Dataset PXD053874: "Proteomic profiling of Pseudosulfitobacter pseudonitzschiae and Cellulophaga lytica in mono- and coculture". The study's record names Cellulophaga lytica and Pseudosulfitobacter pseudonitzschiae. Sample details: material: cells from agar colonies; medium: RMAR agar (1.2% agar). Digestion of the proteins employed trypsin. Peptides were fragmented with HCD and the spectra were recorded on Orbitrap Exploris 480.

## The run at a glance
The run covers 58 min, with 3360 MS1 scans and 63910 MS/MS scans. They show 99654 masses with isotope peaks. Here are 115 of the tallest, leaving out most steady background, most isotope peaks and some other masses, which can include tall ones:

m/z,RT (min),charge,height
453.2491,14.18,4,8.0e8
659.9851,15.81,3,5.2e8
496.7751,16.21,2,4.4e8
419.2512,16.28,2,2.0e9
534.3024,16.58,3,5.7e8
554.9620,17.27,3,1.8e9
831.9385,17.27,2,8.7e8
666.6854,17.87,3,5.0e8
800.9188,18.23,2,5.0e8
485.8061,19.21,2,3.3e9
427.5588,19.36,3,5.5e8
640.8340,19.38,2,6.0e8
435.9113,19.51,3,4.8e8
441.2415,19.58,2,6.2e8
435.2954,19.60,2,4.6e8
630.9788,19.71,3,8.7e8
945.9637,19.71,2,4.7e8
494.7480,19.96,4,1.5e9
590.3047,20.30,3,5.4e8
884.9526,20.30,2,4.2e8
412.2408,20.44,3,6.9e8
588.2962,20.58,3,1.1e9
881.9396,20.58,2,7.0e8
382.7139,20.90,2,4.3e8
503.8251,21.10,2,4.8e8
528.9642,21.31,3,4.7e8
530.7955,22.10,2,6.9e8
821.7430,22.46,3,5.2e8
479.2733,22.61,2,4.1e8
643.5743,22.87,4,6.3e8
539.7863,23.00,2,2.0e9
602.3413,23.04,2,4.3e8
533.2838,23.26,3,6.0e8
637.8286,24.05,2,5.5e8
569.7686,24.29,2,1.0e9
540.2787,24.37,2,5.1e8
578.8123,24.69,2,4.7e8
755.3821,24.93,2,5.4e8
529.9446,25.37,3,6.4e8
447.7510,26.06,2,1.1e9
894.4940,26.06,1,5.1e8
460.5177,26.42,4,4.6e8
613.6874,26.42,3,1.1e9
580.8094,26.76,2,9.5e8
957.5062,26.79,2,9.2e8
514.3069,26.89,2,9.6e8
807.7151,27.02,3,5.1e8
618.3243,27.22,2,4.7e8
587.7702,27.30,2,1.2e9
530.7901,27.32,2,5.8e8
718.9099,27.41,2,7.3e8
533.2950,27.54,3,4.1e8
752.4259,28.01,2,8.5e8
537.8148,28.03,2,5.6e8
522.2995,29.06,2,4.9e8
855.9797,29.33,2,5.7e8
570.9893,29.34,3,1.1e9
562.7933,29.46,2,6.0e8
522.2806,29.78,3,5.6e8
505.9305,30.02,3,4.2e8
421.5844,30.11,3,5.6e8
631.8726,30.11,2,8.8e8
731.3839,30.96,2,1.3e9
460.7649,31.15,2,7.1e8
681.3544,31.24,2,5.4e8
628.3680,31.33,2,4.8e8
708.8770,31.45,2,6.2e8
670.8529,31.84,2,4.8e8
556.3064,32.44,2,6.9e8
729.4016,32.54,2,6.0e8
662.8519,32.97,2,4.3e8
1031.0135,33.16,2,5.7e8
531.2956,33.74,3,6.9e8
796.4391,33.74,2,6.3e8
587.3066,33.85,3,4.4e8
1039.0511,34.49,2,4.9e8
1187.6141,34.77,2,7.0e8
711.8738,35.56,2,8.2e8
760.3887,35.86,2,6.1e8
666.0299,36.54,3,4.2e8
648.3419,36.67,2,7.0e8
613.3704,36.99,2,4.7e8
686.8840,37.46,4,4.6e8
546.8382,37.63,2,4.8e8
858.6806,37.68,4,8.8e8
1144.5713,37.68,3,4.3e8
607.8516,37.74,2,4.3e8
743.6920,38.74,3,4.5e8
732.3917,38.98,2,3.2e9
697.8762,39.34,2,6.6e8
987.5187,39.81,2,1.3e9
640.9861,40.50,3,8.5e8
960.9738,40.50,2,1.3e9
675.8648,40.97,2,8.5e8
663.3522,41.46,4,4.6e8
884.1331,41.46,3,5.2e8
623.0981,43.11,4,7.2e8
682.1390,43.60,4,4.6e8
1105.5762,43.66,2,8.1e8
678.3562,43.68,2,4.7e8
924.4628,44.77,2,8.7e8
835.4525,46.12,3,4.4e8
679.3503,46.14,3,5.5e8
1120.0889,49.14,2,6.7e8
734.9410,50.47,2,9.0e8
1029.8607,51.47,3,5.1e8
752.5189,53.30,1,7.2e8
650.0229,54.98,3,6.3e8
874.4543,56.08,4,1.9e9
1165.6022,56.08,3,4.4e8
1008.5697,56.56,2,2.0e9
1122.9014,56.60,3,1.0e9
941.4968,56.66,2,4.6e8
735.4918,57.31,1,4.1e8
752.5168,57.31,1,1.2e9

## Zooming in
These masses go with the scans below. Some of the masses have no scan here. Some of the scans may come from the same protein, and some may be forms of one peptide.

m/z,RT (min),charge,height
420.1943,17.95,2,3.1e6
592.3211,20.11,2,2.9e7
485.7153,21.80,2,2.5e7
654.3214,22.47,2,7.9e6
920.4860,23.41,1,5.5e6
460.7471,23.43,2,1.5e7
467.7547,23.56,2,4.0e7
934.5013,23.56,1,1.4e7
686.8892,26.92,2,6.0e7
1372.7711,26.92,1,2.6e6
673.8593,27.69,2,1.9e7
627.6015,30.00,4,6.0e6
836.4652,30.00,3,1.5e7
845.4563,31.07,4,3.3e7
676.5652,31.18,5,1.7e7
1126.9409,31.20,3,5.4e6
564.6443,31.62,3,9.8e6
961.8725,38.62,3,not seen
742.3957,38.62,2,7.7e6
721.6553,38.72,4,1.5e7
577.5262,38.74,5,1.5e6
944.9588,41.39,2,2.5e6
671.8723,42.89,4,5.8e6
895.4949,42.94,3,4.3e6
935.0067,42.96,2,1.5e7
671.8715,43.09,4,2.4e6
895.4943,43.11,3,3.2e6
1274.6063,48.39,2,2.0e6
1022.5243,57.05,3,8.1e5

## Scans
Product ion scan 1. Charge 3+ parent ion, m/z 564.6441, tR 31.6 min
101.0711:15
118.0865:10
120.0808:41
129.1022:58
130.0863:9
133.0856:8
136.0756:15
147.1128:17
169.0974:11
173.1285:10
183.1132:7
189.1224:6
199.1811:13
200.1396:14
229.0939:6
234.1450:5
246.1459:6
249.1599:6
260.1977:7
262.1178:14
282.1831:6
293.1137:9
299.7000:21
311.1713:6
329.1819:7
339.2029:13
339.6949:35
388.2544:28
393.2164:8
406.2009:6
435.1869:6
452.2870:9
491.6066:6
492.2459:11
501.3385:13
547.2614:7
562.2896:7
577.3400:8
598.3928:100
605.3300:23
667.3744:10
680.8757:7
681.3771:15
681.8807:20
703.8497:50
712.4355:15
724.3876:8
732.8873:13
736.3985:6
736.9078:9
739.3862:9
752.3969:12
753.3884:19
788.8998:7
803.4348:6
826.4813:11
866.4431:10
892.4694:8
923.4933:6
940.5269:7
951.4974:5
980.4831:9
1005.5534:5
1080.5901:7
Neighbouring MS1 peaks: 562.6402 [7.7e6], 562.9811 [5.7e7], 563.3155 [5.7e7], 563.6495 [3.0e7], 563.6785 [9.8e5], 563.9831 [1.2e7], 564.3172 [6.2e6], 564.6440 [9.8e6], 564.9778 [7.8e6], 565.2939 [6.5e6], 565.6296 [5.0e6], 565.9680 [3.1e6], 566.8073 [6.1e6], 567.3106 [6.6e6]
Marked peaks: 147.1128 y1 | 260.1977 y2 | 388.2544 y4 | 501.3385 y5 | 598.3928 y6 | 299.7000 y6 2+ | 712.4355 y7 | 826.4813 y8 | 940.5269 y9 | 200.1396 b2 | 329.1819 b3 | 492.2459 b4 | 605.3300 b5 | 752.3969 b6 | 866.4431 b7 | 980.4831 b8 | 129.1022 y1-H2O | 130.0863 y1-NH3 | 923.4933 y9-NH3 | 183.1132 b2-NH3 | 311.1713 b3-H2O | 229.0939 NN internal | 262.1178 FN internal | 293.1137 EY internal | 339.2029 PLGA internal | 406.2009 EYI internal | 452.2870 PLGAL internal | 120.0808 immonium F | 136.0756 immonium Y
Match: AKEYIFNNNPLGALK (confidence 99%)

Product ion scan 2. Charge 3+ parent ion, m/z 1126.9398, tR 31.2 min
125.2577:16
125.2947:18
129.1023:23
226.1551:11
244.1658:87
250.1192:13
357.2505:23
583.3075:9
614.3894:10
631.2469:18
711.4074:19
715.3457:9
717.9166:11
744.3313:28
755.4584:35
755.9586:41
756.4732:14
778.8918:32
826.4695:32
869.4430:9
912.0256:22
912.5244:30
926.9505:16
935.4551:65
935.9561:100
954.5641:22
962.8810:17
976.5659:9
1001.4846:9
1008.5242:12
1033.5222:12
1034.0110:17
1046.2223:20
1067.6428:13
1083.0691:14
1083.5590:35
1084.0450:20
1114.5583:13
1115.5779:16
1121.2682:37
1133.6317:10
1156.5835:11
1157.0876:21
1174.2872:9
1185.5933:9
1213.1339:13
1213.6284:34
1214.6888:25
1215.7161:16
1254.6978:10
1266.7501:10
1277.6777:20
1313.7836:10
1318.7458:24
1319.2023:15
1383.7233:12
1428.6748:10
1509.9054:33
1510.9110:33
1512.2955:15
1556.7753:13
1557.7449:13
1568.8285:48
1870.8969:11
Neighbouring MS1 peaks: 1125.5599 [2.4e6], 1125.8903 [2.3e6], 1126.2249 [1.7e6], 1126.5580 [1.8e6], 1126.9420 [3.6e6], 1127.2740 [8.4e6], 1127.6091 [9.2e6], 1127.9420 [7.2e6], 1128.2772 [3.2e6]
Marked peaks: 244.1658 y2 | 357.2505 y3 | 614.3894 y6 | 826.4695 y8 | 954.5641 y9 | 1067.6428 y10 | 1313.7836 y12 | 1509.9054 y14 | 755.4584 y14 2+ | 912.0256 y17 2+ | 631.2469 b5 | 744.3313 b6 | 1001.4846 b8 | 1114.5583 b9 | 1185.5933 b10 | 1428.6748 b12 | 1556.7753 b13 | 778.8918 b13 2+ | 935.4551 b16 2+ | 1033.5222 b18 2+ | 1156.5835 b20 2+ | 1213.1339 b21 2+ | 129.1023 y1-H2O | 226.1551 y2-H2O | 711.4074 y7-H2O | 926.9505 b16-NH3 2+ | 250.1192 a2 | 1121.2682 p-NH3 3+ | 583.3075 PDSAVL internal | 755.9586 y14 2+ isotope | 912.5244 y17 2+ isotope | 935.9561 b16 2+ isotope | 1157.0876 b20 2+ isotope | 1213.6284 b21 2+ isotope | 1510.9110 y14 isotope
Match: NYTDHIKELANEKPTDPVVFIKPDSAVLPK (confidence 99%)

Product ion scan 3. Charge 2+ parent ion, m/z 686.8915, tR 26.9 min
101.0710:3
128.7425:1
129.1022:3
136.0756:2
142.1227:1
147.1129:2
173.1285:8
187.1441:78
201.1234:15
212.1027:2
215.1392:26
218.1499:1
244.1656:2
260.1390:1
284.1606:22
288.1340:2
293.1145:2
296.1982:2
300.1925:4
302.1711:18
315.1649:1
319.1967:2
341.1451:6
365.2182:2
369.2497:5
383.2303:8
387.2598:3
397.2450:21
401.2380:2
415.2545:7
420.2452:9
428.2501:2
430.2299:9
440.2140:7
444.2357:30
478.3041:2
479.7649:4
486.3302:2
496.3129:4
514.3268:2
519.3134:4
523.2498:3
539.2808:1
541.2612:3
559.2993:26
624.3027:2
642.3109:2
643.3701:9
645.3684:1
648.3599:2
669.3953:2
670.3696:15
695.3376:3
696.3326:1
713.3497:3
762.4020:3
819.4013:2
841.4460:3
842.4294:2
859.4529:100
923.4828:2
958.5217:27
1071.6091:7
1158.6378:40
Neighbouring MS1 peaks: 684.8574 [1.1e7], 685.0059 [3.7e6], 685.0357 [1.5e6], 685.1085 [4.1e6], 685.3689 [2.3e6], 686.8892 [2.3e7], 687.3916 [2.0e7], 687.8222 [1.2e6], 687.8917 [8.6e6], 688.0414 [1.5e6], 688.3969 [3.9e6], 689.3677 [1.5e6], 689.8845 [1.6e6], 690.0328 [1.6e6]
Marked peaks: 147.1129 y1 | 218.1499 y2 | 319.1967 y3 | 420.2452 y4 | 519.3134 y5 | 648.3599 y6 | 762.4020 y7 | 859.4529 y8 | 430.2299 y8 2+ | 958.5217 y9 | 479.7649 y9 2+ | 1071.6091 y10 | 1158.6378 y11 | 215.1392 b2 | 302.1711 b3 | 415.2545 b4 | 514.3268 b5 | 129.1022 y1-H2O | 201.1234 y2-NH3 | 841.4460 y8-H2O | 842.4294 y8-NH3 | 284.1606 b3-H2O | 397.2450 b4-H2O | 496.3129 b5-H2O | 187.1441 a2 | 387.2598 a4 | 486.3302 a5 | 212.1027 PN internal | 300.1925 SIV internal | 341.1451 PNE internal | 440.2140 VPNE internal | 541.2612 PNEVT internal | 642.3109 PNEVTT internal
Match: TISIVPNEVTTAK (confidence 99%)

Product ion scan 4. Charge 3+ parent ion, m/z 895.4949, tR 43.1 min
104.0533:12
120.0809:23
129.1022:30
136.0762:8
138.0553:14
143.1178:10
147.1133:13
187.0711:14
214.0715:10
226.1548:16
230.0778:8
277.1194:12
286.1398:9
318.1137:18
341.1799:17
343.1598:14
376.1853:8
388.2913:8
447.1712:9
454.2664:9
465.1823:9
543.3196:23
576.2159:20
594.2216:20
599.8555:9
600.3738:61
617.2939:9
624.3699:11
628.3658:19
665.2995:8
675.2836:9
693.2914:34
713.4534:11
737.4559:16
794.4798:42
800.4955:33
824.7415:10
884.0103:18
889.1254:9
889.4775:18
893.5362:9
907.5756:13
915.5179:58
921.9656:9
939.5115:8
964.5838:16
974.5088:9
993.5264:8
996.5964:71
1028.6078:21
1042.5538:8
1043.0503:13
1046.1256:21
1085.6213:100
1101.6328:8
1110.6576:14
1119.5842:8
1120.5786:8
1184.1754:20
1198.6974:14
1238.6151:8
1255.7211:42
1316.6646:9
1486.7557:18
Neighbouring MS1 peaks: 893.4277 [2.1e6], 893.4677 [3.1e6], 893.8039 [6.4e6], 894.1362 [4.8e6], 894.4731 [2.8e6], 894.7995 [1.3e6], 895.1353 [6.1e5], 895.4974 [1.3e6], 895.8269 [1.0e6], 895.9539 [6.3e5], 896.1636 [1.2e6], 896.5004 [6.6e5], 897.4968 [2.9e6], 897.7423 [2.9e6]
Marked peaks: 147.1133 y1 | 388.2913 y3 | 600.3738 y5 | 713.4534 y6 | 800.4955 y7 | 915.5179 y8 | 1028.6078 y9 | 1085.6213 y10 | 543.3196 y10 2+ | 1198.6974 y11 | 599.8555 y11 2+ | 1255.7211 y12 | 628.3658 y12 2+ | 884.0103 y17 2+ | 996.5964 y19 2+ | 1046.1256 y20 2+ | 1110.6576 y21 2+ | 1184.1754 y22 2+ | 187.0711 b2 | 318.1137 b3 | 465.1823 b4 | 594.2216 b5 | 693.2914 b6 | 1316.6646 b12 | 1486.7557 b14 | 1043.0503 b20 2+ | 129.1022 y1-H2O | 1101.6328 y21-H2O 2+ | 447.1712 b4-H2O | 576.2159 b5-H2O | 675.2836 b6-H2O | 665.2995 a6 | 889.4775 p-H2O 3+ | 226.1548 PK internal | 277.1194 FE internal | 286.1398 GID internal | 341.1799 PDK internal | 376.1853 FEV internal | 454.2664 EVPK internal | 624.3699 PKPLST internal | 104.0533 immonium M | 120.0809 immonium F
Match: EGMFEVPKPLSTLGIGIDSLPDKIK (confidence 99%)

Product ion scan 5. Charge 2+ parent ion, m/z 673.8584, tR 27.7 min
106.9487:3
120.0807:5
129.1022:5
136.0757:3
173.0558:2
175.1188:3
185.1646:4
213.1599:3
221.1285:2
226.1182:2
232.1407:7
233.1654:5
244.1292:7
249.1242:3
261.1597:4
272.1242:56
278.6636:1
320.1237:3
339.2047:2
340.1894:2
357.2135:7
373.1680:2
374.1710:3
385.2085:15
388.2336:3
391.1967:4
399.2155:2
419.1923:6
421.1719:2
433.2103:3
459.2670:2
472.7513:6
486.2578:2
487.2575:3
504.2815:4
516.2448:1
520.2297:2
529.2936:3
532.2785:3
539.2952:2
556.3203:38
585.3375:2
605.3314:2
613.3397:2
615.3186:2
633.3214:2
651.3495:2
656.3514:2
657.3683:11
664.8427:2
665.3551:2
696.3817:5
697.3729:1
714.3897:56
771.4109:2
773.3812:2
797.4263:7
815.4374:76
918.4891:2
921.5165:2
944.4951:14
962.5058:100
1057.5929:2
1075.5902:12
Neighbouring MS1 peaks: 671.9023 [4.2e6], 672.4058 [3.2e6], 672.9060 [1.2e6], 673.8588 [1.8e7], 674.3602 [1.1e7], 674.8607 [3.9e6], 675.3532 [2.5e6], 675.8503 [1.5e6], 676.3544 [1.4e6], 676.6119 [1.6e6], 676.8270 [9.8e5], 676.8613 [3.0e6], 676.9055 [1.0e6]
Marked peaks: 175.1188 y1 | 232.1407 y2 | 388.2336 y4 | 459.2670 y5 | 556.3203 y6 | 657.3683 y7 | 714.3897 y8 | 815.4374 y9 | 962.5058 y10 | 1075.5902 y11 | 173.0558 b2 | 272.1242 b3 | 385.2085 b4 | 532.2785 b5 | 633.3214 b6 | 539.2952 y6-NH3 | 696.3817 y8-H2O | 797.4263 y9-H2O | 399.2155 y9-H2O 2+ | 944.4951 y10-H2O | 472.7513 y10-H2O 2+ | 529.2936 y11-H2O 2+ | 615.3186 b6-H2O | 773.3812 b8-H2O | 244.1292 a3 | 357.2135 a4 | 504.2815 a5 | 605.3314 a6 | 185.1646 VI-CO internal | 213.1599 VI internal | 221.1285 FT-CO internal | 226.1182 PAG internal | 233.1654 IF-CO internal | 249.1242 FT internal | 261.1597 IF internal | 120.0807 immonium F
Match: GDVIFTGTPAGVGR (confidence 99%)

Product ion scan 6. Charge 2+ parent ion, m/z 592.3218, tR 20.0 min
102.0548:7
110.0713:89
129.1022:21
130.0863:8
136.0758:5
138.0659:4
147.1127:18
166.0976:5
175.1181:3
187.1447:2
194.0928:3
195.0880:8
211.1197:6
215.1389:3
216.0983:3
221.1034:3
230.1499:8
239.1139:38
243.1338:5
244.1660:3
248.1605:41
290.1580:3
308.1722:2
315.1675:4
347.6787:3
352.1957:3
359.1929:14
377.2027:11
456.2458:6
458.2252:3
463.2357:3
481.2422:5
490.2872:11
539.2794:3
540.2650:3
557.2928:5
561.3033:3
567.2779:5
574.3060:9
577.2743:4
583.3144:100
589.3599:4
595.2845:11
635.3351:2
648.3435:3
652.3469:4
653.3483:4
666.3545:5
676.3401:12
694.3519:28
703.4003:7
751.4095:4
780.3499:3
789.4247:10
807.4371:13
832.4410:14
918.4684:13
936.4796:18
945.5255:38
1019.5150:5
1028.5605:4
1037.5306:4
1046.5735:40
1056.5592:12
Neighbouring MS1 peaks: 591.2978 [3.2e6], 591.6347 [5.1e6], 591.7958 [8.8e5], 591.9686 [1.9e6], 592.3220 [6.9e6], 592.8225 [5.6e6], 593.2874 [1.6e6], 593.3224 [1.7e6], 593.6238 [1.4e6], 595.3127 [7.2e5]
Marked peaks: 147.1127 y1 | 248.1605 y2 | 377.2027 y3 | 490.2872 y4 | 589.3599 y5 | 703.4003 y6 | 832.4410 y7 | 945.5255 y8 | 1046.5735 y9 | 239.1139 b2 | 352.1957 b3 | 481.2422 b4 | 595.2845 b5 | 694.3519 b6 | 347.6787 b6 2+ | 807.4371 b7 | 936.4796 b8 | 1037.5306 b9 | 129.1022 y1-H2O | 130.0863 y1-NH3 | 230.1499 y2-H2O | 359.1929 y3-H2O | 1028.5605 y9-H2O | 221.1034 b2-H2O | 577.2743 b5-H2O | 676.3401 b6-H2O | 789.4247 b7-H2O | 918.4684 b8-H2O | 1019.5150 b9-H2O | 211.1197 a2 | 666.3545 a6 | 583.3144 p-H2O 2+ | 187.1447 TL-CO internal | 215.1389 TL internal | 243.1338 LE internal | 456.2458 LENV internal | 458.2252 TLEN internal | 102.0548 immonium E | 110.0713 immonium H
Match: HTLENVLETK (confidence 99%)

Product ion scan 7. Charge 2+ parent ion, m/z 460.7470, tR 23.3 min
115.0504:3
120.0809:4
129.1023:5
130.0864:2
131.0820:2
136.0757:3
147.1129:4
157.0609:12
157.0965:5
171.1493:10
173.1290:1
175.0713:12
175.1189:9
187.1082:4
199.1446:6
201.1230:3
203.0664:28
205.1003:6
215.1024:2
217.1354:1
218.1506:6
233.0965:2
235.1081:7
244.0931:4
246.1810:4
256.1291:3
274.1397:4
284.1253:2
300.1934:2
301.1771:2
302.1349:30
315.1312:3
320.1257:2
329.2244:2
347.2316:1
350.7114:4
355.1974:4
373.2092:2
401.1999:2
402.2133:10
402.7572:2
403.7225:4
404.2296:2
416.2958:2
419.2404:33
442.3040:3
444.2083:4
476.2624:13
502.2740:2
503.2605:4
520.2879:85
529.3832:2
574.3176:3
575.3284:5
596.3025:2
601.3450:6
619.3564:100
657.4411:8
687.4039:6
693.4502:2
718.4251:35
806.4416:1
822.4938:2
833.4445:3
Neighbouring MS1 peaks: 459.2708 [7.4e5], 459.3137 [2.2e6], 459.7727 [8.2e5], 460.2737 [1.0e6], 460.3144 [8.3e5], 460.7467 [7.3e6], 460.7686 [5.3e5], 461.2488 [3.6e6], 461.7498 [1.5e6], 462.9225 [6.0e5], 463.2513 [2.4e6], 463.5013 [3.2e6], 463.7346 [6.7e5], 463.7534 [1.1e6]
Marked peaks: 175.1189 y1 | 419.2404 y3 | 520.2879 y4 | 619.3564 y5 | 718.4251 y6 | 833.4445 y7 | 203.0664 b2 | 302.1349 b3 | 401.1999 b4 | 402.2133 y3-NH3 | 502.2740 y4-H2O | 503.2605 y4-NH3 | 601.3450 y5-H2O | 301.1771 y5-H2O 2+ | 350.7114 y6-H2O 2+ | 284.1253 b3-H2O | 175.0713 a2 | 274.1397 a3 | 373.2092 a4 | 171.1493 VV-CO internal | 173.1290 VT-CO internal | 187.1082 DV-CO internal | 199.1446 VV internal | 201.1230 VT internal | 215.1024 DV internal | 300.1934 VVT internal | 120.0809 immonium F
Match: SDVVTPFR (confidence 99%)

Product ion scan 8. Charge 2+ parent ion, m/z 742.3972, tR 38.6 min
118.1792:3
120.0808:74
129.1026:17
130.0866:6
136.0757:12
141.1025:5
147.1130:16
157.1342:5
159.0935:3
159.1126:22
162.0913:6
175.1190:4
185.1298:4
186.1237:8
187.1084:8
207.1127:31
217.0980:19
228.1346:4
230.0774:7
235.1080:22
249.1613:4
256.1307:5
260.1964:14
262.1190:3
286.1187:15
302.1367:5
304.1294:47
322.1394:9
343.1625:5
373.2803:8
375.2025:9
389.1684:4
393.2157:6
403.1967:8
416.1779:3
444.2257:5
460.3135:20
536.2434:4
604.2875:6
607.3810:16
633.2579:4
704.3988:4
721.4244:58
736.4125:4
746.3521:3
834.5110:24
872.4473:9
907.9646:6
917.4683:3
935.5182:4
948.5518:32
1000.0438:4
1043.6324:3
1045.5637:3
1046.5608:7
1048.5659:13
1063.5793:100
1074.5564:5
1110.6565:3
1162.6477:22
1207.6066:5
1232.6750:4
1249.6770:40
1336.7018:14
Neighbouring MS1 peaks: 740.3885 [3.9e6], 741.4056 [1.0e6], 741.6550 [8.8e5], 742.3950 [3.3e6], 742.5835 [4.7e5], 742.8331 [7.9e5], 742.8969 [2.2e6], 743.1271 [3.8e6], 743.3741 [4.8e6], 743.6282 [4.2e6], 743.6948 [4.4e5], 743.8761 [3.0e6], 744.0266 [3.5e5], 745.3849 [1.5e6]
Marked peaks: 147.1130 y1 | 260.1964 y2 | 373.2803 y3 | 460.3135 y4 | 607.3810 y5 | 721.4244 y6 | 834.5110 y7 | 948.5518 y8 | 1063.5793 y9 | 1162.6477 y10 | 1249.6770 y11 | 1336.7018 y12 | 235.1080 b2 | 322.1394 b3 | 129.1026 y1-H2O | 130.0866 y1-NH3 | 704.3988 y6-NH3 | 1045.5637 y9-H2O | 1046.5608 y9-NH3 | 217.0980 b2-H2O | 304.1294 b3-H2O | 403.1967 b4-H2O | 633.2579 b6-NH3 | 207.1127 a2 | 159.1126 SV-CO internal | 187.1084 SV internal | 228.1346 NI internal | 230.0774 DN internal | 262.1190 NF internal | 302.1367 SVD internal | 343.1625 DNI internal | 375.2025 INF internal | 389.1684 SSVD internal | 416.1779 SVDN internal | 120.0808 immonium F
Match: FSSVDNINFSLLK (confidence 99%)

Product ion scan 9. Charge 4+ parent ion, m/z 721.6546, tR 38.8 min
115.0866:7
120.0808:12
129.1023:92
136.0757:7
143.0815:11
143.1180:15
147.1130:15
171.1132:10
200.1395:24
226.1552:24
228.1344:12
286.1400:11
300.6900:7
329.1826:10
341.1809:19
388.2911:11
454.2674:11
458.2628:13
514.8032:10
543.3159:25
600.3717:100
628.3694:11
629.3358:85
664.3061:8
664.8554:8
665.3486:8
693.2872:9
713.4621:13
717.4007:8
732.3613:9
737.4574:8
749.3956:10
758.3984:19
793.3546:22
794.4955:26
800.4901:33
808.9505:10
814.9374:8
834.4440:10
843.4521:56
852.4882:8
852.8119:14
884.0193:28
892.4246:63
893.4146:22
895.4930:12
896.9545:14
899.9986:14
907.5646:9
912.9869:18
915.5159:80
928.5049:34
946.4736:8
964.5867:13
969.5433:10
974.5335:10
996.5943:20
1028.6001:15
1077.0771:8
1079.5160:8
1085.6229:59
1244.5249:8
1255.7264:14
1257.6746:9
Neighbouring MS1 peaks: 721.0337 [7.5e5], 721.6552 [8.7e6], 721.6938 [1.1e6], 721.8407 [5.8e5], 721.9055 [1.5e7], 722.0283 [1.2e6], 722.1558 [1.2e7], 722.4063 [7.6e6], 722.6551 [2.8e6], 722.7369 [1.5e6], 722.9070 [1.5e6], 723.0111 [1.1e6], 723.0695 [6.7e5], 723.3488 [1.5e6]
Compared with scan 4, the neutral mass is about 199.13 Da heavier. The peaks in common include scan 4's y8, y9, y10, y10 2+, y12, y12 2+, y17 2+ and y19 2+. Moved by the same mass: scan 4's b5 to 793.3546 (b7 here), b6 to 892.4246 (b8 here).
Marked peaks: 147.1130 y1 | 388.2911 y3 | 600.3717 y5 | 300.6900 y5 2+ | 713.4621 y6 | 800.4901 y7 | 915.5159 y8 | 458.2628 y8 2+ | 1028.6001 y9 | 514.8032 y9 2+ | 1085.6229 y10 | 543.3159 y10 2+ | 1255.7264 y12 | 628.3694 y12 2+ | 884.0193 y17 2+ | 996.5943 y19 2+ | 895.4930 y25 3+ | 200.1395 b2 | 329.1826 b3 | 793.3546 b7 | 892.4246 b8 | 758.3984 b14 2+ | 814.9374 b15 2+ | 843.4521 b16 2+ | 899.9986 b17 2+ | 928.5049 b18 2+ | 129.1023 y1-H2O | 749.3956 b14-H2O 2+ | 834.4440 b16-H2O 2+ | 1077.0771 b21-H2O 2+ | 717.4007 p-NH3 4+ | 143.1180 LG-CO internal | 171.1132 LG internal | 226.1552 PK internal | 228.1344 GIG internal | 286.1400 GID internal | 341.1809 PDK internal | 454.2674 EVPK internal | 120.0808 immonium F
Match: AKEGMFEVPKPLSTLGIGIDSLPDKIK (confidence 99%)

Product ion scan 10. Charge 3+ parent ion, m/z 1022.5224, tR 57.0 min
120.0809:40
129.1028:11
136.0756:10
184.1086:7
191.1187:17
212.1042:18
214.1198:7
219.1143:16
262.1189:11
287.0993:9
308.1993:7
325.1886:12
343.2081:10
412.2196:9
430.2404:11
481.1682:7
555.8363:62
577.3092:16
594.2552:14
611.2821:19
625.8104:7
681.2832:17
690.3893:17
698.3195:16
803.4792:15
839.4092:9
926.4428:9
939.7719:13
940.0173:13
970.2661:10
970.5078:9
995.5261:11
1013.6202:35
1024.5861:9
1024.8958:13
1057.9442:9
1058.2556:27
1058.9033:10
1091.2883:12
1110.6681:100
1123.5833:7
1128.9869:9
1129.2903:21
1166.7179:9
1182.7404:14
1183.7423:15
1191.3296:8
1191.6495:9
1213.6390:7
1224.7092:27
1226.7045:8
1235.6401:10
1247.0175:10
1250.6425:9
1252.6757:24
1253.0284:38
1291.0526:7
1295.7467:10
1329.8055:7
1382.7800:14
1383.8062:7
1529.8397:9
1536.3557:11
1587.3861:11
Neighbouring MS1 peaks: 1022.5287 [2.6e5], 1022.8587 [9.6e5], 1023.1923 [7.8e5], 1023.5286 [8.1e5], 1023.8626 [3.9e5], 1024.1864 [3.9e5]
Marked peaks: 343.2081 y3 | 430.2404 y4 | 577.3092 y5 | 690.3893 y6 | 803.4792 y7 | 1013.6202 y9 | 1110.6681 y10 | 555.8363 y10 2+ | 1224.7092 y11 | 1295.7467 y12 | 1382.7800 y13 | 1529.8397 y14 | 287.0993 b3 | 611.2821 b6 | 698.3195 b7 | 481.1682 b5-NH3 | 594.2552 b6-NH3 | 681.2832 b7-NH3 | 184.1086 NP-CO internal | 212.1042 NP internal | 214.1198 NV internal | 262.1189 FN internal | 308.1993 PPI internal | 325.1886 PNL internal | 412.2196 PNLS internal | 120.0809 immonium F
Match: DGNPNLSPFSFFNVFSANPPILIFSPAR (confidence 99%)

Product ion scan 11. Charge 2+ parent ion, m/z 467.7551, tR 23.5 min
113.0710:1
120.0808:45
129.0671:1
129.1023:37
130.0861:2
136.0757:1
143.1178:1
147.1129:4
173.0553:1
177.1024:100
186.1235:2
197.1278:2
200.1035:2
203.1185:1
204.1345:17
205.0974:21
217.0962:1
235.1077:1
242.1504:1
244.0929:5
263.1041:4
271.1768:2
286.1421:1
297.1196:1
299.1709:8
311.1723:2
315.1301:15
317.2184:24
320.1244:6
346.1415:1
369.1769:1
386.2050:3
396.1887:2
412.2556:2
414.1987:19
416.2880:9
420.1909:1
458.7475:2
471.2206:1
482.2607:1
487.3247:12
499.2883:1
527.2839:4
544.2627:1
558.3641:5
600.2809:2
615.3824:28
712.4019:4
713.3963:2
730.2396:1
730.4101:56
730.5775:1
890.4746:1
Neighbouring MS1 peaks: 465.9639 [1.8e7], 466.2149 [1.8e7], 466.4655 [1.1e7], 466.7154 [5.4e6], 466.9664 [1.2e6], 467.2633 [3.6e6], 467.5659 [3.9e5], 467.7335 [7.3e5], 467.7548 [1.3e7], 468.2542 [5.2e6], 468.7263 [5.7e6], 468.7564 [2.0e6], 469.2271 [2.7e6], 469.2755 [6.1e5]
Marked peaks: 147.1129 y1 | 204.1345 y2 | 317.2184 y3 | 416.2880 y4 | 487.3247 y5 | 558.3641 y6 | 615.3824 y7 | 730.4101 y8 | 205.0974 b2 | 320.1244 b3 | 129.1023 y1-H2O | 130.0861 y1-NH3 | 186.1235 y2-H2O | 712.4019 y8-H2O | 600.2809 b7-H2O | 177.1024 a2 | 458.7475 p-H2O 2+ | 129.0671 GA internal | 173.0553 DG internal | 200.1035 GAA internal | 235.1077 FD-CO internal | 242.1504 AAV internal | 244.0929 DGA internal | 263.1041 FD internal | 299.1709 GAAV internal | 315.1301 DGAA internal | 120.0808 immonium F
Match: GFDGAAVIGK (confidence 99%)

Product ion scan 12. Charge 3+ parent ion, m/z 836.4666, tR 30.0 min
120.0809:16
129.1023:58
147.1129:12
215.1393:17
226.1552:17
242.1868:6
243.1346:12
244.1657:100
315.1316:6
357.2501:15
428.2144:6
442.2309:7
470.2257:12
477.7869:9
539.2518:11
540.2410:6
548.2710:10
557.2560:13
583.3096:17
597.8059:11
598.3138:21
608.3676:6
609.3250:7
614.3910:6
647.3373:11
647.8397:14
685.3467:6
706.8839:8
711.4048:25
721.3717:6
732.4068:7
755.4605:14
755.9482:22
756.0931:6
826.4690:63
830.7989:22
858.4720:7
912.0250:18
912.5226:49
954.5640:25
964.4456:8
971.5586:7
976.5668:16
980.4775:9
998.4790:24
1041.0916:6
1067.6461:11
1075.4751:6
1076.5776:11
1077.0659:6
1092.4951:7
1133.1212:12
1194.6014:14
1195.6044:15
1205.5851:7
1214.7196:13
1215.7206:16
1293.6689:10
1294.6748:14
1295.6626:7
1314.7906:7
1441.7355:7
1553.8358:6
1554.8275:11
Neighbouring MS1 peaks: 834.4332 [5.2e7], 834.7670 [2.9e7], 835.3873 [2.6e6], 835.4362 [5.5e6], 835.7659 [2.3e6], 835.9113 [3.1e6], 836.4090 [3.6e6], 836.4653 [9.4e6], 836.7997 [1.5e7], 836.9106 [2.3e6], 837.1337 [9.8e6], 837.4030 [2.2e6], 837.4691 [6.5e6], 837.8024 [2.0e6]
Against scan 2, the neutral mass is about 871.42 Da lighter. Recurring here: that scan's y2, y3, y6, y8, y9, y10, y14 2+ and y17 2+. Moved by the same mass, divided by the ion's charge: that scan's b9 to 243.1346 (b2 here), b12 to 557.2560 (b5 here), b13 to 685.3467 (b6 here), b18 2+ to 597.8059 (b11 2+ here).
Marked peaks: 147.1129 y1 | 244.1657 y2 | 357.2501 y3 | 614.3910 y6 | 826.4690 y8 | 954.5640 y9 | 477.7869 y9 2+ | 1067.6461 y10 | 1214.7196 y11 | 755.4605 y14 2+ | 912.0250 y17 2+ | 1133.1212 y21 2+ | 243.1346 b2 | 428.2144 b4 | 557.2560 b5 | 685.3467 b6 | 442.2309 b8 2+ | 998.4790 b9 | 548.2710 b10 2+ | 1194.6014 b11 | 597.8059 b11 2+ | 1293.6689 b12 | 647.3373 b12 2+ | 1553.8358 b14 | 129.1023 y1-H2O | 226.1552 y2-H2O | 711.4048 y7-H2O | 539.2518 b5-H2O | 980.4775 b9-H2O | 215.1393 a2 | 242.1868 IK internal | 315.1316 ANE internal | 470.2257 PDSAV internal | 583.3096 PDSAVL internal | 609.3250 PTDPVV internal | 120.0809 immonium F | 647.8397 b12 2+ isotope | 1195.6044 b11 isotope | 1215.7206 y11 isotope | 1294.6748 b12 isotope
Match: ELANEKPTDPVVFIKPDSAVLPK (confidence 99%)

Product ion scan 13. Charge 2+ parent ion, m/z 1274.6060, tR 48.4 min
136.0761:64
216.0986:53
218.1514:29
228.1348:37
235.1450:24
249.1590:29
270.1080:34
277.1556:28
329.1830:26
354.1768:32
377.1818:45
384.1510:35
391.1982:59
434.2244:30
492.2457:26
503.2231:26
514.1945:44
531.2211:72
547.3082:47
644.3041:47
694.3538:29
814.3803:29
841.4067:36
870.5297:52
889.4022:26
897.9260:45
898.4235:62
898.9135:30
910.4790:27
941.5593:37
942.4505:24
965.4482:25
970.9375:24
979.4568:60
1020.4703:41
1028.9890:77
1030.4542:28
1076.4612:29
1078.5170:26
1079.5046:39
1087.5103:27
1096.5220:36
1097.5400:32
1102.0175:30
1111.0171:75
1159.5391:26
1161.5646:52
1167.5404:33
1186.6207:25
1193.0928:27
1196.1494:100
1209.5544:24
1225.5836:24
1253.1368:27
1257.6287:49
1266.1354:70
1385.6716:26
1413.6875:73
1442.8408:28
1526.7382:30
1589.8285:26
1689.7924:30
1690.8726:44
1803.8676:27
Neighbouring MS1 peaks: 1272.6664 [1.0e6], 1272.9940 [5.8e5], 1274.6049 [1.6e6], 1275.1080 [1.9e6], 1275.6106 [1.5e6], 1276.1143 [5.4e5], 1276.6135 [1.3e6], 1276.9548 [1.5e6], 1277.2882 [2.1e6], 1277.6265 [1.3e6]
Marked peaks: -
Match: unassigned

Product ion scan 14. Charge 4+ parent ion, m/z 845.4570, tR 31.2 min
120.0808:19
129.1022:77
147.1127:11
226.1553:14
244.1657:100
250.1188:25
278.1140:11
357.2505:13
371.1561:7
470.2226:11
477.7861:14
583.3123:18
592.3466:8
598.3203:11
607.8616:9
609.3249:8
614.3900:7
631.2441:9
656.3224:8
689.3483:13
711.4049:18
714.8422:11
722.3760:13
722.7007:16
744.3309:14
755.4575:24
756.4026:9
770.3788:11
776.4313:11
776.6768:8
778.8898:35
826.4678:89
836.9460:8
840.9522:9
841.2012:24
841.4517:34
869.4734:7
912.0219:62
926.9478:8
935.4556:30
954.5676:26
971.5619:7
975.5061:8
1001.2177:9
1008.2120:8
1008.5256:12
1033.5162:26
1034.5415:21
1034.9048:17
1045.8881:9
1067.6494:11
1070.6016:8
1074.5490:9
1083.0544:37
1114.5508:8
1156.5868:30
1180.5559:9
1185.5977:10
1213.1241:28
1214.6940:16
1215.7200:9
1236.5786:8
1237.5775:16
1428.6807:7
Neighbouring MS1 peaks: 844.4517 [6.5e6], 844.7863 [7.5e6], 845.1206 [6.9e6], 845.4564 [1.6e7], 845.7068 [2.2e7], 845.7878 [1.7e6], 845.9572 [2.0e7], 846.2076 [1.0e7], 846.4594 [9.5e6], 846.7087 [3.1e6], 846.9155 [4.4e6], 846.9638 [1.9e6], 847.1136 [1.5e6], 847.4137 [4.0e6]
Same neutral mass as scan 2, at another charge and at about the same time. Recurring here: scan 2's y2, y3, y6, y8, y9, y10, y14 2+ and y17 2+.
Marked peaks: 147.1127 y1 | 244.1657 y2 | 357.2505 y3 | 614.3900 y6 | 826.4678 y8 | 954.5676 y9 | 477.7861 y9 2+ | 1067.6494 y10 | 607.8616 y11 2+ | 755.4575 y14 2+ | 912.0219 y17 2+ | 278.1140 b2 | 631.2441 b5 | 744.3309 b6 | 1114.5508 b9 | 1185.5977 b10 | 1428.6807 b12 | 714.8422 b12 2+ | 778.8898 b13 2+ | 935.4556 b16 2+ | 656.3224 b17 3+ | 1033.5162 b18 2+ | 689.3483 b18 3+ | 1083.0544 b19 2+ | 722.3760 b19 3+ | 1156.5868 b20 2+ | 1213.1241 b21 2+ | 1045.8881 b28 3+ | 129.1022 y1-H2O | 226.1553 y2-H2O | 711.4049 y7-H2O | 770.3788 b13-NH3 2+ | 926.9478 b16-NH3 2+ | 1074.5490 b19-NH3 2+ | 250.1188 a2 | 840.9522 p-H2O 4+ | 841.2012 p-NH3 4+ | 371.1561 PDSA internal | 470.2226 PDSAV internal | 583.3123 PDSAVL internal | 609.3249 PTDPVV internal | 120.0808 immonium F | 841.4517 p-NH3 4+ isotope
Match: NYTDHIKELANEKPTDPVVFIKPDSAVLPK (confidence 99%)

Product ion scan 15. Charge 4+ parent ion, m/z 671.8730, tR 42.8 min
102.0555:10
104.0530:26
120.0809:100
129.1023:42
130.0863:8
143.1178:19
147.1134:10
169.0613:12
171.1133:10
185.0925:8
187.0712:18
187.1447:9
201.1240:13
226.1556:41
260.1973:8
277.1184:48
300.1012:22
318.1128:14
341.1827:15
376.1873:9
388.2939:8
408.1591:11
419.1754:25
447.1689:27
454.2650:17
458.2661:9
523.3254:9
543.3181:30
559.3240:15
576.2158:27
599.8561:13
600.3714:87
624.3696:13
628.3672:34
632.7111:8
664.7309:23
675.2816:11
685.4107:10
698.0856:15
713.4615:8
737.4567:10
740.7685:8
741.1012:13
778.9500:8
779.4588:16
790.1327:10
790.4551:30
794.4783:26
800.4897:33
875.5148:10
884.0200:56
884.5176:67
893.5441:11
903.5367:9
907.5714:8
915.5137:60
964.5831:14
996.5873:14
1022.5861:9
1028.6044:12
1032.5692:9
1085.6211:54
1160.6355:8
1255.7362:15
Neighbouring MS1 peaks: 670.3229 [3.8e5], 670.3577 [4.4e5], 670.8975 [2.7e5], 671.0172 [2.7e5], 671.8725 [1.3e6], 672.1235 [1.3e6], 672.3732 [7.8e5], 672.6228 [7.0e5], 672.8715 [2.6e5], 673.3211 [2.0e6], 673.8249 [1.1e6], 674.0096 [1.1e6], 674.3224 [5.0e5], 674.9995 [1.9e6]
The same neutral mass as scan 4, at another charge and at about the same time. Recurring here: scan 4's y9, y10, y10 2+, y11 2+, y12, y12 2+, y17 2+ and y19 2+.
Marked peaks: 147.1134 y1 | 260.1973 y2 | 388.2939 y3 | 600.3714 y5 | 713.4615 y6 | 800.4897 y7 | 915.5137 y8 | 458.2661 y8 2+ | 1028.6044 y9 | 1085.6211 y10 | 543.3181 y10 2+ | 599.8561 y11 2+ | 1255.7362 y12 | 628.3672 y12 2+ | 778.9500 y15 2+ | 884.0200 y17 2+ | 996.5873 y19 2+ | 664.7309 y19 3+ | 740.7685 y21 3+ | 187.0712 b2 | 318.1128 b3 | 129.1023 y1-H2O | 130.0863 y1-NH3 | 875.5148 y17-NH3 2+ | 169.0613 b2-H2O | 300.1012 b3-H2O | 447.1689 b4-H2O | 576.2158 b5-H2O | 675.2816 b6-H2O | 102.0555 a1 | 143.1178 LG-CO internal | 171.1133 LG internal | 201.1240 LS internal | 226.1556 PK internal | 277.1184 FE internal | 341.1827 PDK internal | 376.1873 FEV internal | 408.1591 MFE internal | 454.2650 EVPK internal | 523.3254 PKPLS internal | 624.3696 PKPLST internal | 104.0530 immonium M | 120.0809 immonium F | 741.1012 y21 3+ isotope | 884.5176 y17 2+ isotope
Match: EGMFEVPKPLSTLGIGIDSLPDKIK (confidence 99%)

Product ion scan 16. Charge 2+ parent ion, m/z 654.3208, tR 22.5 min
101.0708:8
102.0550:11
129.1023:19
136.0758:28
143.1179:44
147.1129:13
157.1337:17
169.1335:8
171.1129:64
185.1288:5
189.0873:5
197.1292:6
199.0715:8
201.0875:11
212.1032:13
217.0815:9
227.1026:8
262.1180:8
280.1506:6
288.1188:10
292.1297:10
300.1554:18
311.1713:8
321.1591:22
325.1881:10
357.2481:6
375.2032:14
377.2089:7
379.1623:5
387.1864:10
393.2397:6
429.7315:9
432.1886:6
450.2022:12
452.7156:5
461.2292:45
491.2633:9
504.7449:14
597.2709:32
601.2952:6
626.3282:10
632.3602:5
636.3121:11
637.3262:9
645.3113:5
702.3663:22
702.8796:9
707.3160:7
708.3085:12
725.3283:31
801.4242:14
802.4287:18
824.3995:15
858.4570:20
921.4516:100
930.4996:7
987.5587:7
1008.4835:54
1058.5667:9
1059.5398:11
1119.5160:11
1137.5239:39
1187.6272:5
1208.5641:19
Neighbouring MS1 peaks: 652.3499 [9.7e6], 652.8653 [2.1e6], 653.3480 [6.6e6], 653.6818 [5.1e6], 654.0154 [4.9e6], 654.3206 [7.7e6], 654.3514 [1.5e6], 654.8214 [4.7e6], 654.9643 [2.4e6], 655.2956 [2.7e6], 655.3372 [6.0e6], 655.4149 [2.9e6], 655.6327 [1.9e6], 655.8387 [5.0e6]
Marked peaks: 147.1129 y1 | 321.1591 y2 | 450.2022 y3 | 597.2709 y4 | 725.3283 y5 | 824.3995 y6 | 921.4516 y7 | 461.2292 y7 2+ | 1008.4835 y8 | 504.7449 y8 2+ | 1137.5239 y9 | 1208.5641 y10 | 171.1129 b2 | 300.1554 b3 | 387.1864 b4 | 129.1023 y1-H2O | 432.1886 y3-H2O | 707.3160 y5-H2O | 708.3085 y5-NH3 | 452.7156 y7-NH3 2+ | 1119.5160 y9-H2O | 143.1179 a2 | 645.3113 p-H2O 2+ | 169.1335 PV-CO internal | 189.0873 ES-CO internal | 197.1292 PV internal | 199.0715 ES-H2O internal | 201.0875 AE internal | 217.0815 ES internal | 288.1188 AES internal | 325.1881 PVQ internal | 375.2032 VQF internal | 601.2952 PVQFE internal | 101.0708 immonium Q | 102.0550 immonium E
Match: VAESPVQFEC[+71.0371]K (confidence 90%)

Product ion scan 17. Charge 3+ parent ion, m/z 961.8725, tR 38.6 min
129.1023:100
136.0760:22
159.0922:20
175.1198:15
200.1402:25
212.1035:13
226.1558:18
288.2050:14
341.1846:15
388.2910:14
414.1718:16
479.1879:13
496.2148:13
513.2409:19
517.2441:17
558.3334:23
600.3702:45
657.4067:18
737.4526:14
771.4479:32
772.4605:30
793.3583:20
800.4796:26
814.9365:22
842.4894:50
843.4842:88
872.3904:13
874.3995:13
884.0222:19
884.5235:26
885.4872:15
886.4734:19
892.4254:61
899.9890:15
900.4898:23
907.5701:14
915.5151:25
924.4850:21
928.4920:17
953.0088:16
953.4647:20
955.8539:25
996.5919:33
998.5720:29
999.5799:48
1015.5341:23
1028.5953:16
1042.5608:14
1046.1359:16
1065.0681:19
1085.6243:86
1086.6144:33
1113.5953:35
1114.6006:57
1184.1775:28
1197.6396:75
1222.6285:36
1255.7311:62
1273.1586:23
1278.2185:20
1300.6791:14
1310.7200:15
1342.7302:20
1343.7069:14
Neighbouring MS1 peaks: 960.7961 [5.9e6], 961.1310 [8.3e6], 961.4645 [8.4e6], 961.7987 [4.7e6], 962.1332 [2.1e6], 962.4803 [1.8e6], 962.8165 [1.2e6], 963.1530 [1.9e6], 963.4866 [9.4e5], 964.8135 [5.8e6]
The same neutral mass as scan 9, at another charge and at about the same time. Recurring here: that scan's y5, y7, y8, y9, y10, y12, y17 2+ and y19 2+.
Marked peaks: 388.2910 y3 | 600.3702 y5 | 800.4796 y7 | 915.5151 y8 | 1028.5953 y9 | 1085.6243 y10 | 1255.7311 y12 | 884.0222 y17 2+ | 996.5919 y19 2+ | 1046.1359 y20 2+ | 1184.1775 y22 2+ | 1278.2185 y24 2+ | 1342.7302 y25 2+ | 200.1402 b2 | 517.2441 b5 | 793.3583 b7 | 892.4254 b8 | 814.9365 b15 2+ | 899.9890 b17 2+ | 928.4920 b18 2+ | 1042.5608 b20 2+ | 129.1023 y1-H2O | 874.3995 b8-H2O | 955.8539 p-H2O 3+ | 341.1846 PDK internal | 884.5235 y17 2+ isotope | 900.4898 b17 2+ isotope
Match: AKEGMFEVPKPLSTLGIGIDSLPDKIK (confidence 99%)
Likely interfering peptide: NGNQVFETVNYSNNWDGVANVNGVLR, charge 3, m/z 960.80; its peaks: 175.1198 y1 | 288.2050 y2 | 414.1718 b4 | 513.2409 b5 | 558.3334 y5 | 657.4067 y6 | 771.4479 y7 | 842.4894 y8 | 998.5720 y10 | 1113.5953 y11

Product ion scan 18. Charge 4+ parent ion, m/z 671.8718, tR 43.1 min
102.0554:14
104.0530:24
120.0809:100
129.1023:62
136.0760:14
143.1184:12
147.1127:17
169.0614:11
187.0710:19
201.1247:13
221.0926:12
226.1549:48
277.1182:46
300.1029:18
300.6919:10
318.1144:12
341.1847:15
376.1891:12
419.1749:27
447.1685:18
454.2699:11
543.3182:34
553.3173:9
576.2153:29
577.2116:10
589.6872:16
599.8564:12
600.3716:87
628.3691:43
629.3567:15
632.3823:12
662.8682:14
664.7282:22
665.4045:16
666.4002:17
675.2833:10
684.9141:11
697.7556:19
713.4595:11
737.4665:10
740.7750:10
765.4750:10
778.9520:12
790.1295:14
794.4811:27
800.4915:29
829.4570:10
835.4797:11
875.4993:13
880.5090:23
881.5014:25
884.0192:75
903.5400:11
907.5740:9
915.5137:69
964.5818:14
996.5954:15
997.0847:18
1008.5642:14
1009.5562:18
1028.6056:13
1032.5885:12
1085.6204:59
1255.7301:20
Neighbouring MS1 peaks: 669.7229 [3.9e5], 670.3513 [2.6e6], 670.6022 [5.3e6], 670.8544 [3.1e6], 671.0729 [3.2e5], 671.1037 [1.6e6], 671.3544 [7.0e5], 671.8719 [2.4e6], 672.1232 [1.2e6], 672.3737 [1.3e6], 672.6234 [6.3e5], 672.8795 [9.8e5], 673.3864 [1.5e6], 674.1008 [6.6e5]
Same neutral mass as scan 4, in a different charge state and at about the same time. The peaks in common include scan 4's y9, y10, y10 2+, y11 2+, y12, y12 2+, y17 2+ and y19 2+.
Marked peaks: 147.1127 y1 | 600.3716 y5 | 300.6919 y5 2+ | 713.4595 y6 | 800.4915 y7 | 915.5137 y8 | 1028.6056 y9 | 1085.6204 y10 | 543.3182 y10 2+ | 599.8564 y11 2+ | 1255.7301 y12 | 628.3691 y12 2+ | 684.9141 y13 2+ | 778.9520 y15 2+ | 835.4797 y16 2+ | 884.0192 y17 2+ | 589.6872 y17 3+ | 632.3823 y18 3+ | 996.5954 y19 2+ | 664.7282 y19 3+ | 697.7556 y20 3+ | 740.7750 y21 3+ | 187.0710 b2 | 318.1144 b3 | 129.1023 y1-H2O | 875.4993 y17-NH3 2+ | 169.0614 b2-H2O | 300.1029 b3-H2O | 447.1685 b4-H2O | 576.2153 b5-H2O | 675.2833 b6-H2O | 102.0554 a1 | 201.1247 LS internal | 226.1549 PK internal | 277.1182 FE internal | 341.1847 PDK internal | 376.1891 FEV internal | 454.2699 EVPK internal | 104.0530 immonium M | 120.0809 immonium F
Match: EGMFEVPKPLSTLGIGIDSLPDKIK (confidence 99%)

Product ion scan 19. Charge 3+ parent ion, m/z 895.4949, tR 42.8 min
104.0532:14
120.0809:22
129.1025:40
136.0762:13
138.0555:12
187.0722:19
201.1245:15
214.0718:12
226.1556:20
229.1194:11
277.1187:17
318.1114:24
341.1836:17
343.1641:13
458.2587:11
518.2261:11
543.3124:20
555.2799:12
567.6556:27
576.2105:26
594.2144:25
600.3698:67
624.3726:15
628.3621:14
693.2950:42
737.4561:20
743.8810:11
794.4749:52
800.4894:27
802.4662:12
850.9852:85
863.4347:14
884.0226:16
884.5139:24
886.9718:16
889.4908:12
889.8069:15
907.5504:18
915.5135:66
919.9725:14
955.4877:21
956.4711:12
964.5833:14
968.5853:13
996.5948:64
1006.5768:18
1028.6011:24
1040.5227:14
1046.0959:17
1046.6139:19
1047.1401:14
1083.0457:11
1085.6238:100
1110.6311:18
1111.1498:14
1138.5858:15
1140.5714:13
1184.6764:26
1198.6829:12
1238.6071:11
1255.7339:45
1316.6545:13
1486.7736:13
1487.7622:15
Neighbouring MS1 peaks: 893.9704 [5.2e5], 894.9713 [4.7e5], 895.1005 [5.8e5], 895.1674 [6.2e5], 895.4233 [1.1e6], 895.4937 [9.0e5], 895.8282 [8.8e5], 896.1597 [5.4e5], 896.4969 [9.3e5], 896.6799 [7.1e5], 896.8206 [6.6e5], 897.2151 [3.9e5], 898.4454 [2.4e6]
The same precursor as scan 4 and at about the same time. Shared peaks include scan 4's y9, y10, y10 2+, y11, y12, y12 2+, y17 2+ and y19 2+.
Marked peaks: 600.3698 y5 | 800.4894 y7 | 915.5135 y8 | 458.2587 y8 2+ | 1028.6011 y9 | 1085.6238 y10 | 543.3124 y10 2+ | 1198.6829 y11 | 1255.7339 y12 | 628.3621 y12 2+ | 884.0226 y17 2+ | 996.5948 y19 2+ | 1110.6311 y21 2+ | 187.0722 b2 | 318.1114 b3 | 594.2144 b5 | 693.2950 b6 | 1316.6545 b12 | 1486.7736 b14 | 743.8810 b14 2+ | 129.1025 y1-H2O | 576.2105 b5-H2O | 1083.0457 b21-NH3 2+ | 1140.5714 b22-NH3 2+ | 889.4908 p-H2O 3+ | 889.8069 p-NH3 3+ | 201.1245 LS internal | 226.1556 PK internal | 229.1194 EV internal | 277.1187 FE internal | 341.1836 PDK internal | 624.3726 PKPLST internal | 104.0532 immonium M | 120.0809 immonium F
Match: EGMFEVPKPLSTLGIGIDSLPDKIK (confidence 99%)

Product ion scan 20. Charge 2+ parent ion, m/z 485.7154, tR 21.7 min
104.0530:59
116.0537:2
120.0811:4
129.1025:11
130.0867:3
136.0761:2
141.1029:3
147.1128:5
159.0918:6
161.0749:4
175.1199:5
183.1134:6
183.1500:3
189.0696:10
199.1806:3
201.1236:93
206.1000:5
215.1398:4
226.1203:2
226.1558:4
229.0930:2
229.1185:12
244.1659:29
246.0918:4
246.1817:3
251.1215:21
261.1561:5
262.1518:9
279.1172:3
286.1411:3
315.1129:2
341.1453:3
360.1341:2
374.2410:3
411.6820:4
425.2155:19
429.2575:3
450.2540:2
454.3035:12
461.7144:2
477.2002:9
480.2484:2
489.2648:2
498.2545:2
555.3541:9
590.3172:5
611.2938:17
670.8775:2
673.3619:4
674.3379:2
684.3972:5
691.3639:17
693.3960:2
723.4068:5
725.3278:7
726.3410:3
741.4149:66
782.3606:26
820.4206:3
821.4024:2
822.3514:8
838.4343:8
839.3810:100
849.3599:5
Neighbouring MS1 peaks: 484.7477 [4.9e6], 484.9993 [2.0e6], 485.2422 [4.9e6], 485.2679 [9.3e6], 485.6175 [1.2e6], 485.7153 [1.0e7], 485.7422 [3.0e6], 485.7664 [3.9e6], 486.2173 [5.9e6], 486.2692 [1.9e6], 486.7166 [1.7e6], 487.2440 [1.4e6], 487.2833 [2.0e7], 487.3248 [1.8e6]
Marked peaks: 175.1199 y1 | 262.1518 y2 | 425.2155 y3 | 611.2938 y4 | 782.3606 y6 | 839.3810 y7 | 189.0696 b2 | 246.0918 b3 | 360.1341 b4 | 822.3514 y7-NH3 | 411.6820 y7-NH3 2+ | 161.0749 a2 | 477.2002 p-NH3 2+ | 229.0930 GGN internal | 104.0530 immonium M | 136.0761 immonium Y | 159.0918 immonium W
Match: MGGNWYSR (confidence 99%)
Likely interfering peptide: DLGETPLPK, charge 2, m/z 485.27; its peaks: 147.1128 y1 | 229.1185 b2 | 244.1659 y2 | 286.1411 b3 | 454.3035 y4 | 555.3541 y5 | 684.3972 y6 | 741.4149 y7

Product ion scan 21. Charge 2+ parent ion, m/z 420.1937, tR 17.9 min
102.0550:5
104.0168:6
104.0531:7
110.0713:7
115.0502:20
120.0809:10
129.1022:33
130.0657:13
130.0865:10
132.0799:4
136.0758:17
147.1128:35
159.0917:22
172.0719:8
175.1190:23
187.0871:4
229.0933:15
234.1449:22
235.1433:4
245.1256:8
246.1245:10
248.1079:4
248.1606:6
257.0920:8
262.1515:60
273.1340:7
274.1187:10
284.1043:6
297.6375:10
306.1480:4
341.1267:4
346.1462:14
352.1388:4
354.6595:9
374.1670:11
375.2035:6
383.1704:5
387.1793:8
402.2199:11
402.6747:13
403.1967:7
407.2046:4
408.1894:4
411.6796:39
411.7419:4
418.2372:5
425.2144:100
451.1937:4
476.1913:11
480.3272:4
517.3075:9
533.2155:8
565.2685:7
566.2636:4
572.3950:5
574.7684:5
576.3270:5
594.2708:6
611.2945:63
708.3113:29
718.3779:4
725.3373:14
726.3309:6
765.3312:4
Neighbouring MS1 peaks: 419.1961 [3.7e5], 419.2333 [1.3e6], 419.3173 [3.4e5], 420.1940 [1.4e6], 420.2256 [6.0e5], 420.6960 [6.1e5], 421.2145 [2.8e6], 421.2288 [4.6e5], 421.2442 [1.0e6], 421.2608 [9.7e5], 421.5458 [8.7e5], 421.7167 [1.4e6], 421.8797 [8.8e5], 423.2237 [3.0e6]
Compared with scan 20, this peptide measures about 131.04 Da lighter. The peaks in common include scan 20's y1, y2, y3 and y4. Moved by the same mass: that scan's b3 to 115.0502 (b2 here), b4 to 229.0933 (b3 here).
Marked peaks: 175.1190 y1 | 262.1515 y2 | 425.2144 y3 | 611.2945 y4 | 306.1480 y4 2+ | 725.3373 y5 | 115.0502 b2 | 229.0933 b3 | 245.1256 y2-NH3 | 407.2046 y3-H2O | 408.1894 y3-NH3 | 594.2708 y4-NH3 | 297.6375 y4-NH3 2+ | 708.3113 y5-NH3 | 354.6595 y5-NH3 2+ | 765.3312 y6-NH3 | 383.1704 y6-NH3 2+ | 411.6796 p-NH3 2+ | 172.0719 GN internal | 136.0758 immonium Y | 159.0917 immonium W
Match: GGNWYSR (confidence 98%)

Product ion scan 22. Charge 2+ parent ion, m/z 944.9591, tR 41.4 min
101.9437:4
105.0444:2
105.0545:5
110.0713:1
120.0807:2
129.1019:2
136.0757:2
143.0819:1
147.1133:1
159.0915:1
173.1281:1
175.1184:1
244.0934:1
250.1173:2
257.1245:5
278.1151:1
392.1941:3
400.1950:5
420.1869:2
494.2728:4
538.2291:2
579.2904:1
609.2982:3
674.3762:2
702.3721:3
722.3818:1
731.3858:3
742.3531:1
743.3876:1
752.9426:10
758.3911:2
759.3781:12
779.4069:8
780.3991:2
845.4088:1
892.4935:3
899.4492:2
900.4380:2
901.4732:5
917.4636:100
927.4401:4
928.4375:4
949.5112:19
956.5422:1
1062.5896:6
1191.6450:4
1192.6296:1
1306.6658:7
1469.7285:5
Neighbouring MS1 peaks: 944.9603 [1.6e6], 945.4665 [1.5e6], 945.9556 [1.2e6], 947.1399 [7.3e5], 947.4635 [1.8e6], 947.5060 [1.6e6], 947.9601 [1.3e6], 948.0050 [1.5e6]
Marked peaks: 175.1184 y1 | 494.2728 y4 | 609.2982 y5 | 722.3818 y6 | 779.4069 y7 | 892.4935 y8 | 949.5112 y9 | 1062.5896 y10 | 1191.6450 y11 | 1306.6658 y12 | 1469.7285 y13 | 143.0819 b2 | 257.1245 b3 | 420.1869 b4 | 900.4380 y16-H2O 2+ | 392.1941 a4 | 120.0807 immonium F | 136.0757 immonium Y
Match: AANYYDEIGLGIDFTAR (confidence 99%)

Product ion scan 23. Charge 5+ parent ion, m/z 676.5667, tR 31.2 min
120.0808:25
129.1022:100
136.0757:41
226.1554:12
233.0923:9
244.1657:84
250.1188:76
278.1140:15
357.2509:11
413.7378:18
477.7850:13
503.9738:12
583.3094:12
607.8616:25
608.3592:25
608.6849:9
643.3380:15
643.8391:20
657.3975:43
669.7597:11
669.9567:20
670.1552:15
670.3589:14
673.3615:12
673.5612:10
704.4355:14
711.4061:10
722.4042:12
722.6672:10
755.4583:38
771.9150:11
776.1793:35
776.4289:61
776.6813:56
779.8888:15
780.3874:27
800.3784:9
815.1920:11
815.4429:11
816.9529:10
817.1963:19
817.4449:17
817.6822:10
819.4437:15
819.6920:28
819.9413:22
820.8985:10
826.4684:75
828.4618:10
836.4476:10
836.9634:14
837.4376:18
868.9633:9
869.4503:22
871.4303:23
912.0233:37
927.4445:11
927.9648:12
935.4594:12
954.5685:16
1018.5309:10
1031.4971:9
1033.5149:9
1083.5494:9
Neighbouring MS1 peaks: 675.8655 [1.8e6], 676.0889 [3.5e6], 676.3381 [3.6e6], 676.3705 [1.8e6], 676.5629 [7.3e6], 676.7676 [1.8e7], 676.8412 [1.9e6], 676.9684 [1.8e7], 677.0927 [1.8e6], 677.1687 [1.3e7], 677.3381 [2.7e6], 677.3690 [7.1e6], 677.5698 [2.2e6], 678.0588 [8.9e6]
The same neutral mass as scan 2, at another charge and at about the same time. Shared peaks include that scan's b16 2+, b18 2+, y2, y3, y8, y9, y14 2+ and y17 2+.
Marked peaks: 244.1657 y2 | 357.2509 y3 | 826.4684 y8 | 413.7378 y8 2+ | 954.5685 y9 | 477.7850 y9 2+ | 607.8616 y11 2+ | 657.3975 y12 2+ | 755.4583 y14 2+ | 503.9738 y14 3+ | 912.0233 y17 2+ | 278.1140 b2 | 935.4594 b16 2+ | 1033.5149 b18 2+ | 129.1022 y1-H2O | 226.1554 y2-H2O | 711.4061 y7-H2O | 250.1188 a2 | 583.3094 PDSAVL internal | 120.0808 immonium F | 136.0757 immonium Y | 608.3592 y11 2+ isotope
Match: NYTDHIKELANEKPTDPVVFIKPDSAVLPK (confidence 90%)

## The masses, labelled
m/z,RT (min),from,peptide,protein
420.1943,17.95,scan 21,GGNWYSR,Flavin reductase domain protein FMN-binding protein (F0RE68)
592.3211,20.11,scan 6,HTLENVLETK,Flavin reductase domain protein FMN-binding protein (F0RE68)
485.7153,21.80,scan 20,MGGNWYSR,Flavin reductase domain protein FMN-binding protein (F0RE68)
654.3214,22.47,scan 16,VAESPVQFEC[+71.0371]K,Flavin reductase domain protein FMN-binding protein (F0RE68)
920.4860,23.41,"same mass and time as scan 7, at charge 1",SDVVTPFR,Flavin reductase domain protein FMN-binding protein (F0RE68)
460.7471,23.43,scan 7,SDVVTPFR,Flavin reductase domain protein FMN-binding protein (F0RE68)
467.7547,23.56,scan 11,GFDGAAVIGK,Fumarylacetoacetate (FAA) hydrolase (F0R9J7)
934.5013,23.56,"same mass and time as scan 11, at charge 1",GFDGAAVIGK,Fumarylacetoacetate (FAA) hydrolase (F0R9J7)
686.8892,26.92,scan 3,TISIVPNEVTTAK,Flavin reductase domain protein FMN-binding protein (F0RE68)
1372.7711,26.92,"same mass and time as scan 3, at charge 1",TISIVPNEVTTAK,Flavin reductase domain protein FMN-binding protein (F0RE68)
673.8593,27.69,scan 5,GDVIFTGTPAGVGR,Fumarylacetoacetate (FAA) hydrolase (F0R9J7)
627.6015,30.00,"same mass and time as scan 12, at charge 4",ELANEKPTDPVVFIKPDSAVLPK,Fumarylacetoacetate (FAA) hydrolase (F0R9J7)
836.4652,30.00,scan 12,ELANEKPTDPVVFIKPDSAVLPK,Fumarylacetoacetate (FAA) hydrolase (F0R9J7)
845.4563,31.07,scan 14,NYTDHIKELANEKPTDPVVFIKPDSAVLPK,Fumarylacetoacetate (FAA) hydrolase (F0R9J7)
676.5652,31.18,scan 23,NYTDHIKELANEKPTDPVVFIKPDSAVLPK,Fumarylacetoacetate (FAA) hydrolase (F0R9J7)
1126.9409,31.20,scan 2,NYTDHIKELANEKPTDPVVFIKPDSAVLPK,Fumarylacetoacetate (FAA) hydrolase (F0R9J7)
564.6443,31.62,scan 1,AKEYIFNNNPLGALK,Flavin reductase domain protein FMN-binding protein (F0RE68)
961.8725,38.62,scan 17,AKEGMFEVPKPLSTLGIGIDSLPDKIK,Flavin reductase domain protein FMN-binding protein (F0RE68)
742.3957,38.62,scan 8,FSSVDNINFSLLK,Fumarylacetoacetate (FAA) hydrolase (F0R9J7)
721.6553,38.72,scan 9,AKEGMFEVPKPLSTLGIGIDSLPDKIK,Flavin reductase domain protein FMN-binding protein (F0RE68)
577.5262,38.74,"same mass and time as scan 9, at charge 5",AKEGMFEVPKPLSTLGIGIDSLPDKIK,Flavin reductase domain protein FMN-binding protein (F0RE68)
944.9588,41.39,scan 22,AANYYDEIGLGIDFTAR,Fumarylacetoacetate (FAA) hydrolase (F0R9J7)
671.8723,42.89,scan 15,EGMFEVPKPLSTLGIGIDSLPDKIK,Flavin reductase domain protein FMN-binding protein (F0RE68)
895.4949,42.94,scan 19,EGMFEVPKPLSTLGIGIDSLPDKIK,Flavin reductase domain protein FMN-binding protein (F0RE68)
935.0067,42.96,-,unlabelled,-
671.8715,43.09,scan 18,EGMFEVPKPLSTLGIGIDSLPDKIK,Flavin reductase domain protein FMN-binding protein (F0RE68)
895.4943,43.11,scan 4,EGMFEVPKPLSTLGIGIDSLPDKIK,Flavin reductase domain protein FMN-binding protein (F0RE68)
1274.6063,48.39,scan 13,unlabelled,-
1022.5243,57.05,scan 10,DGNPNLSPFSFFNVFSANPPILIFSPAR,Flavin reductase domain protein FMN-binding protein (F0RE68)

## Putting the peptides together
- Scans 1, 3, 4, 6, 7, 9, 10, 15, 16, 17, 18, 19, 20 and 21: 10 peptides of Flavin reductase domain protein FMN-binding protein (Celly_1001, F0RE68). These scans cover residues 4-16, 39-66, 75-84, 123-141, 189-223 and 274-288 of its 298 residues.
- Scans 2, 5, 8, 11, 12, 14, 22 and 23: 6 peptides of Fumarylacetoacetate (FAA) hydrolase (Celly_0484, F0R9J7). These scans cover residues 9-38, 73-89, 107-116, 123-135 and 168-181 of its 203 residues.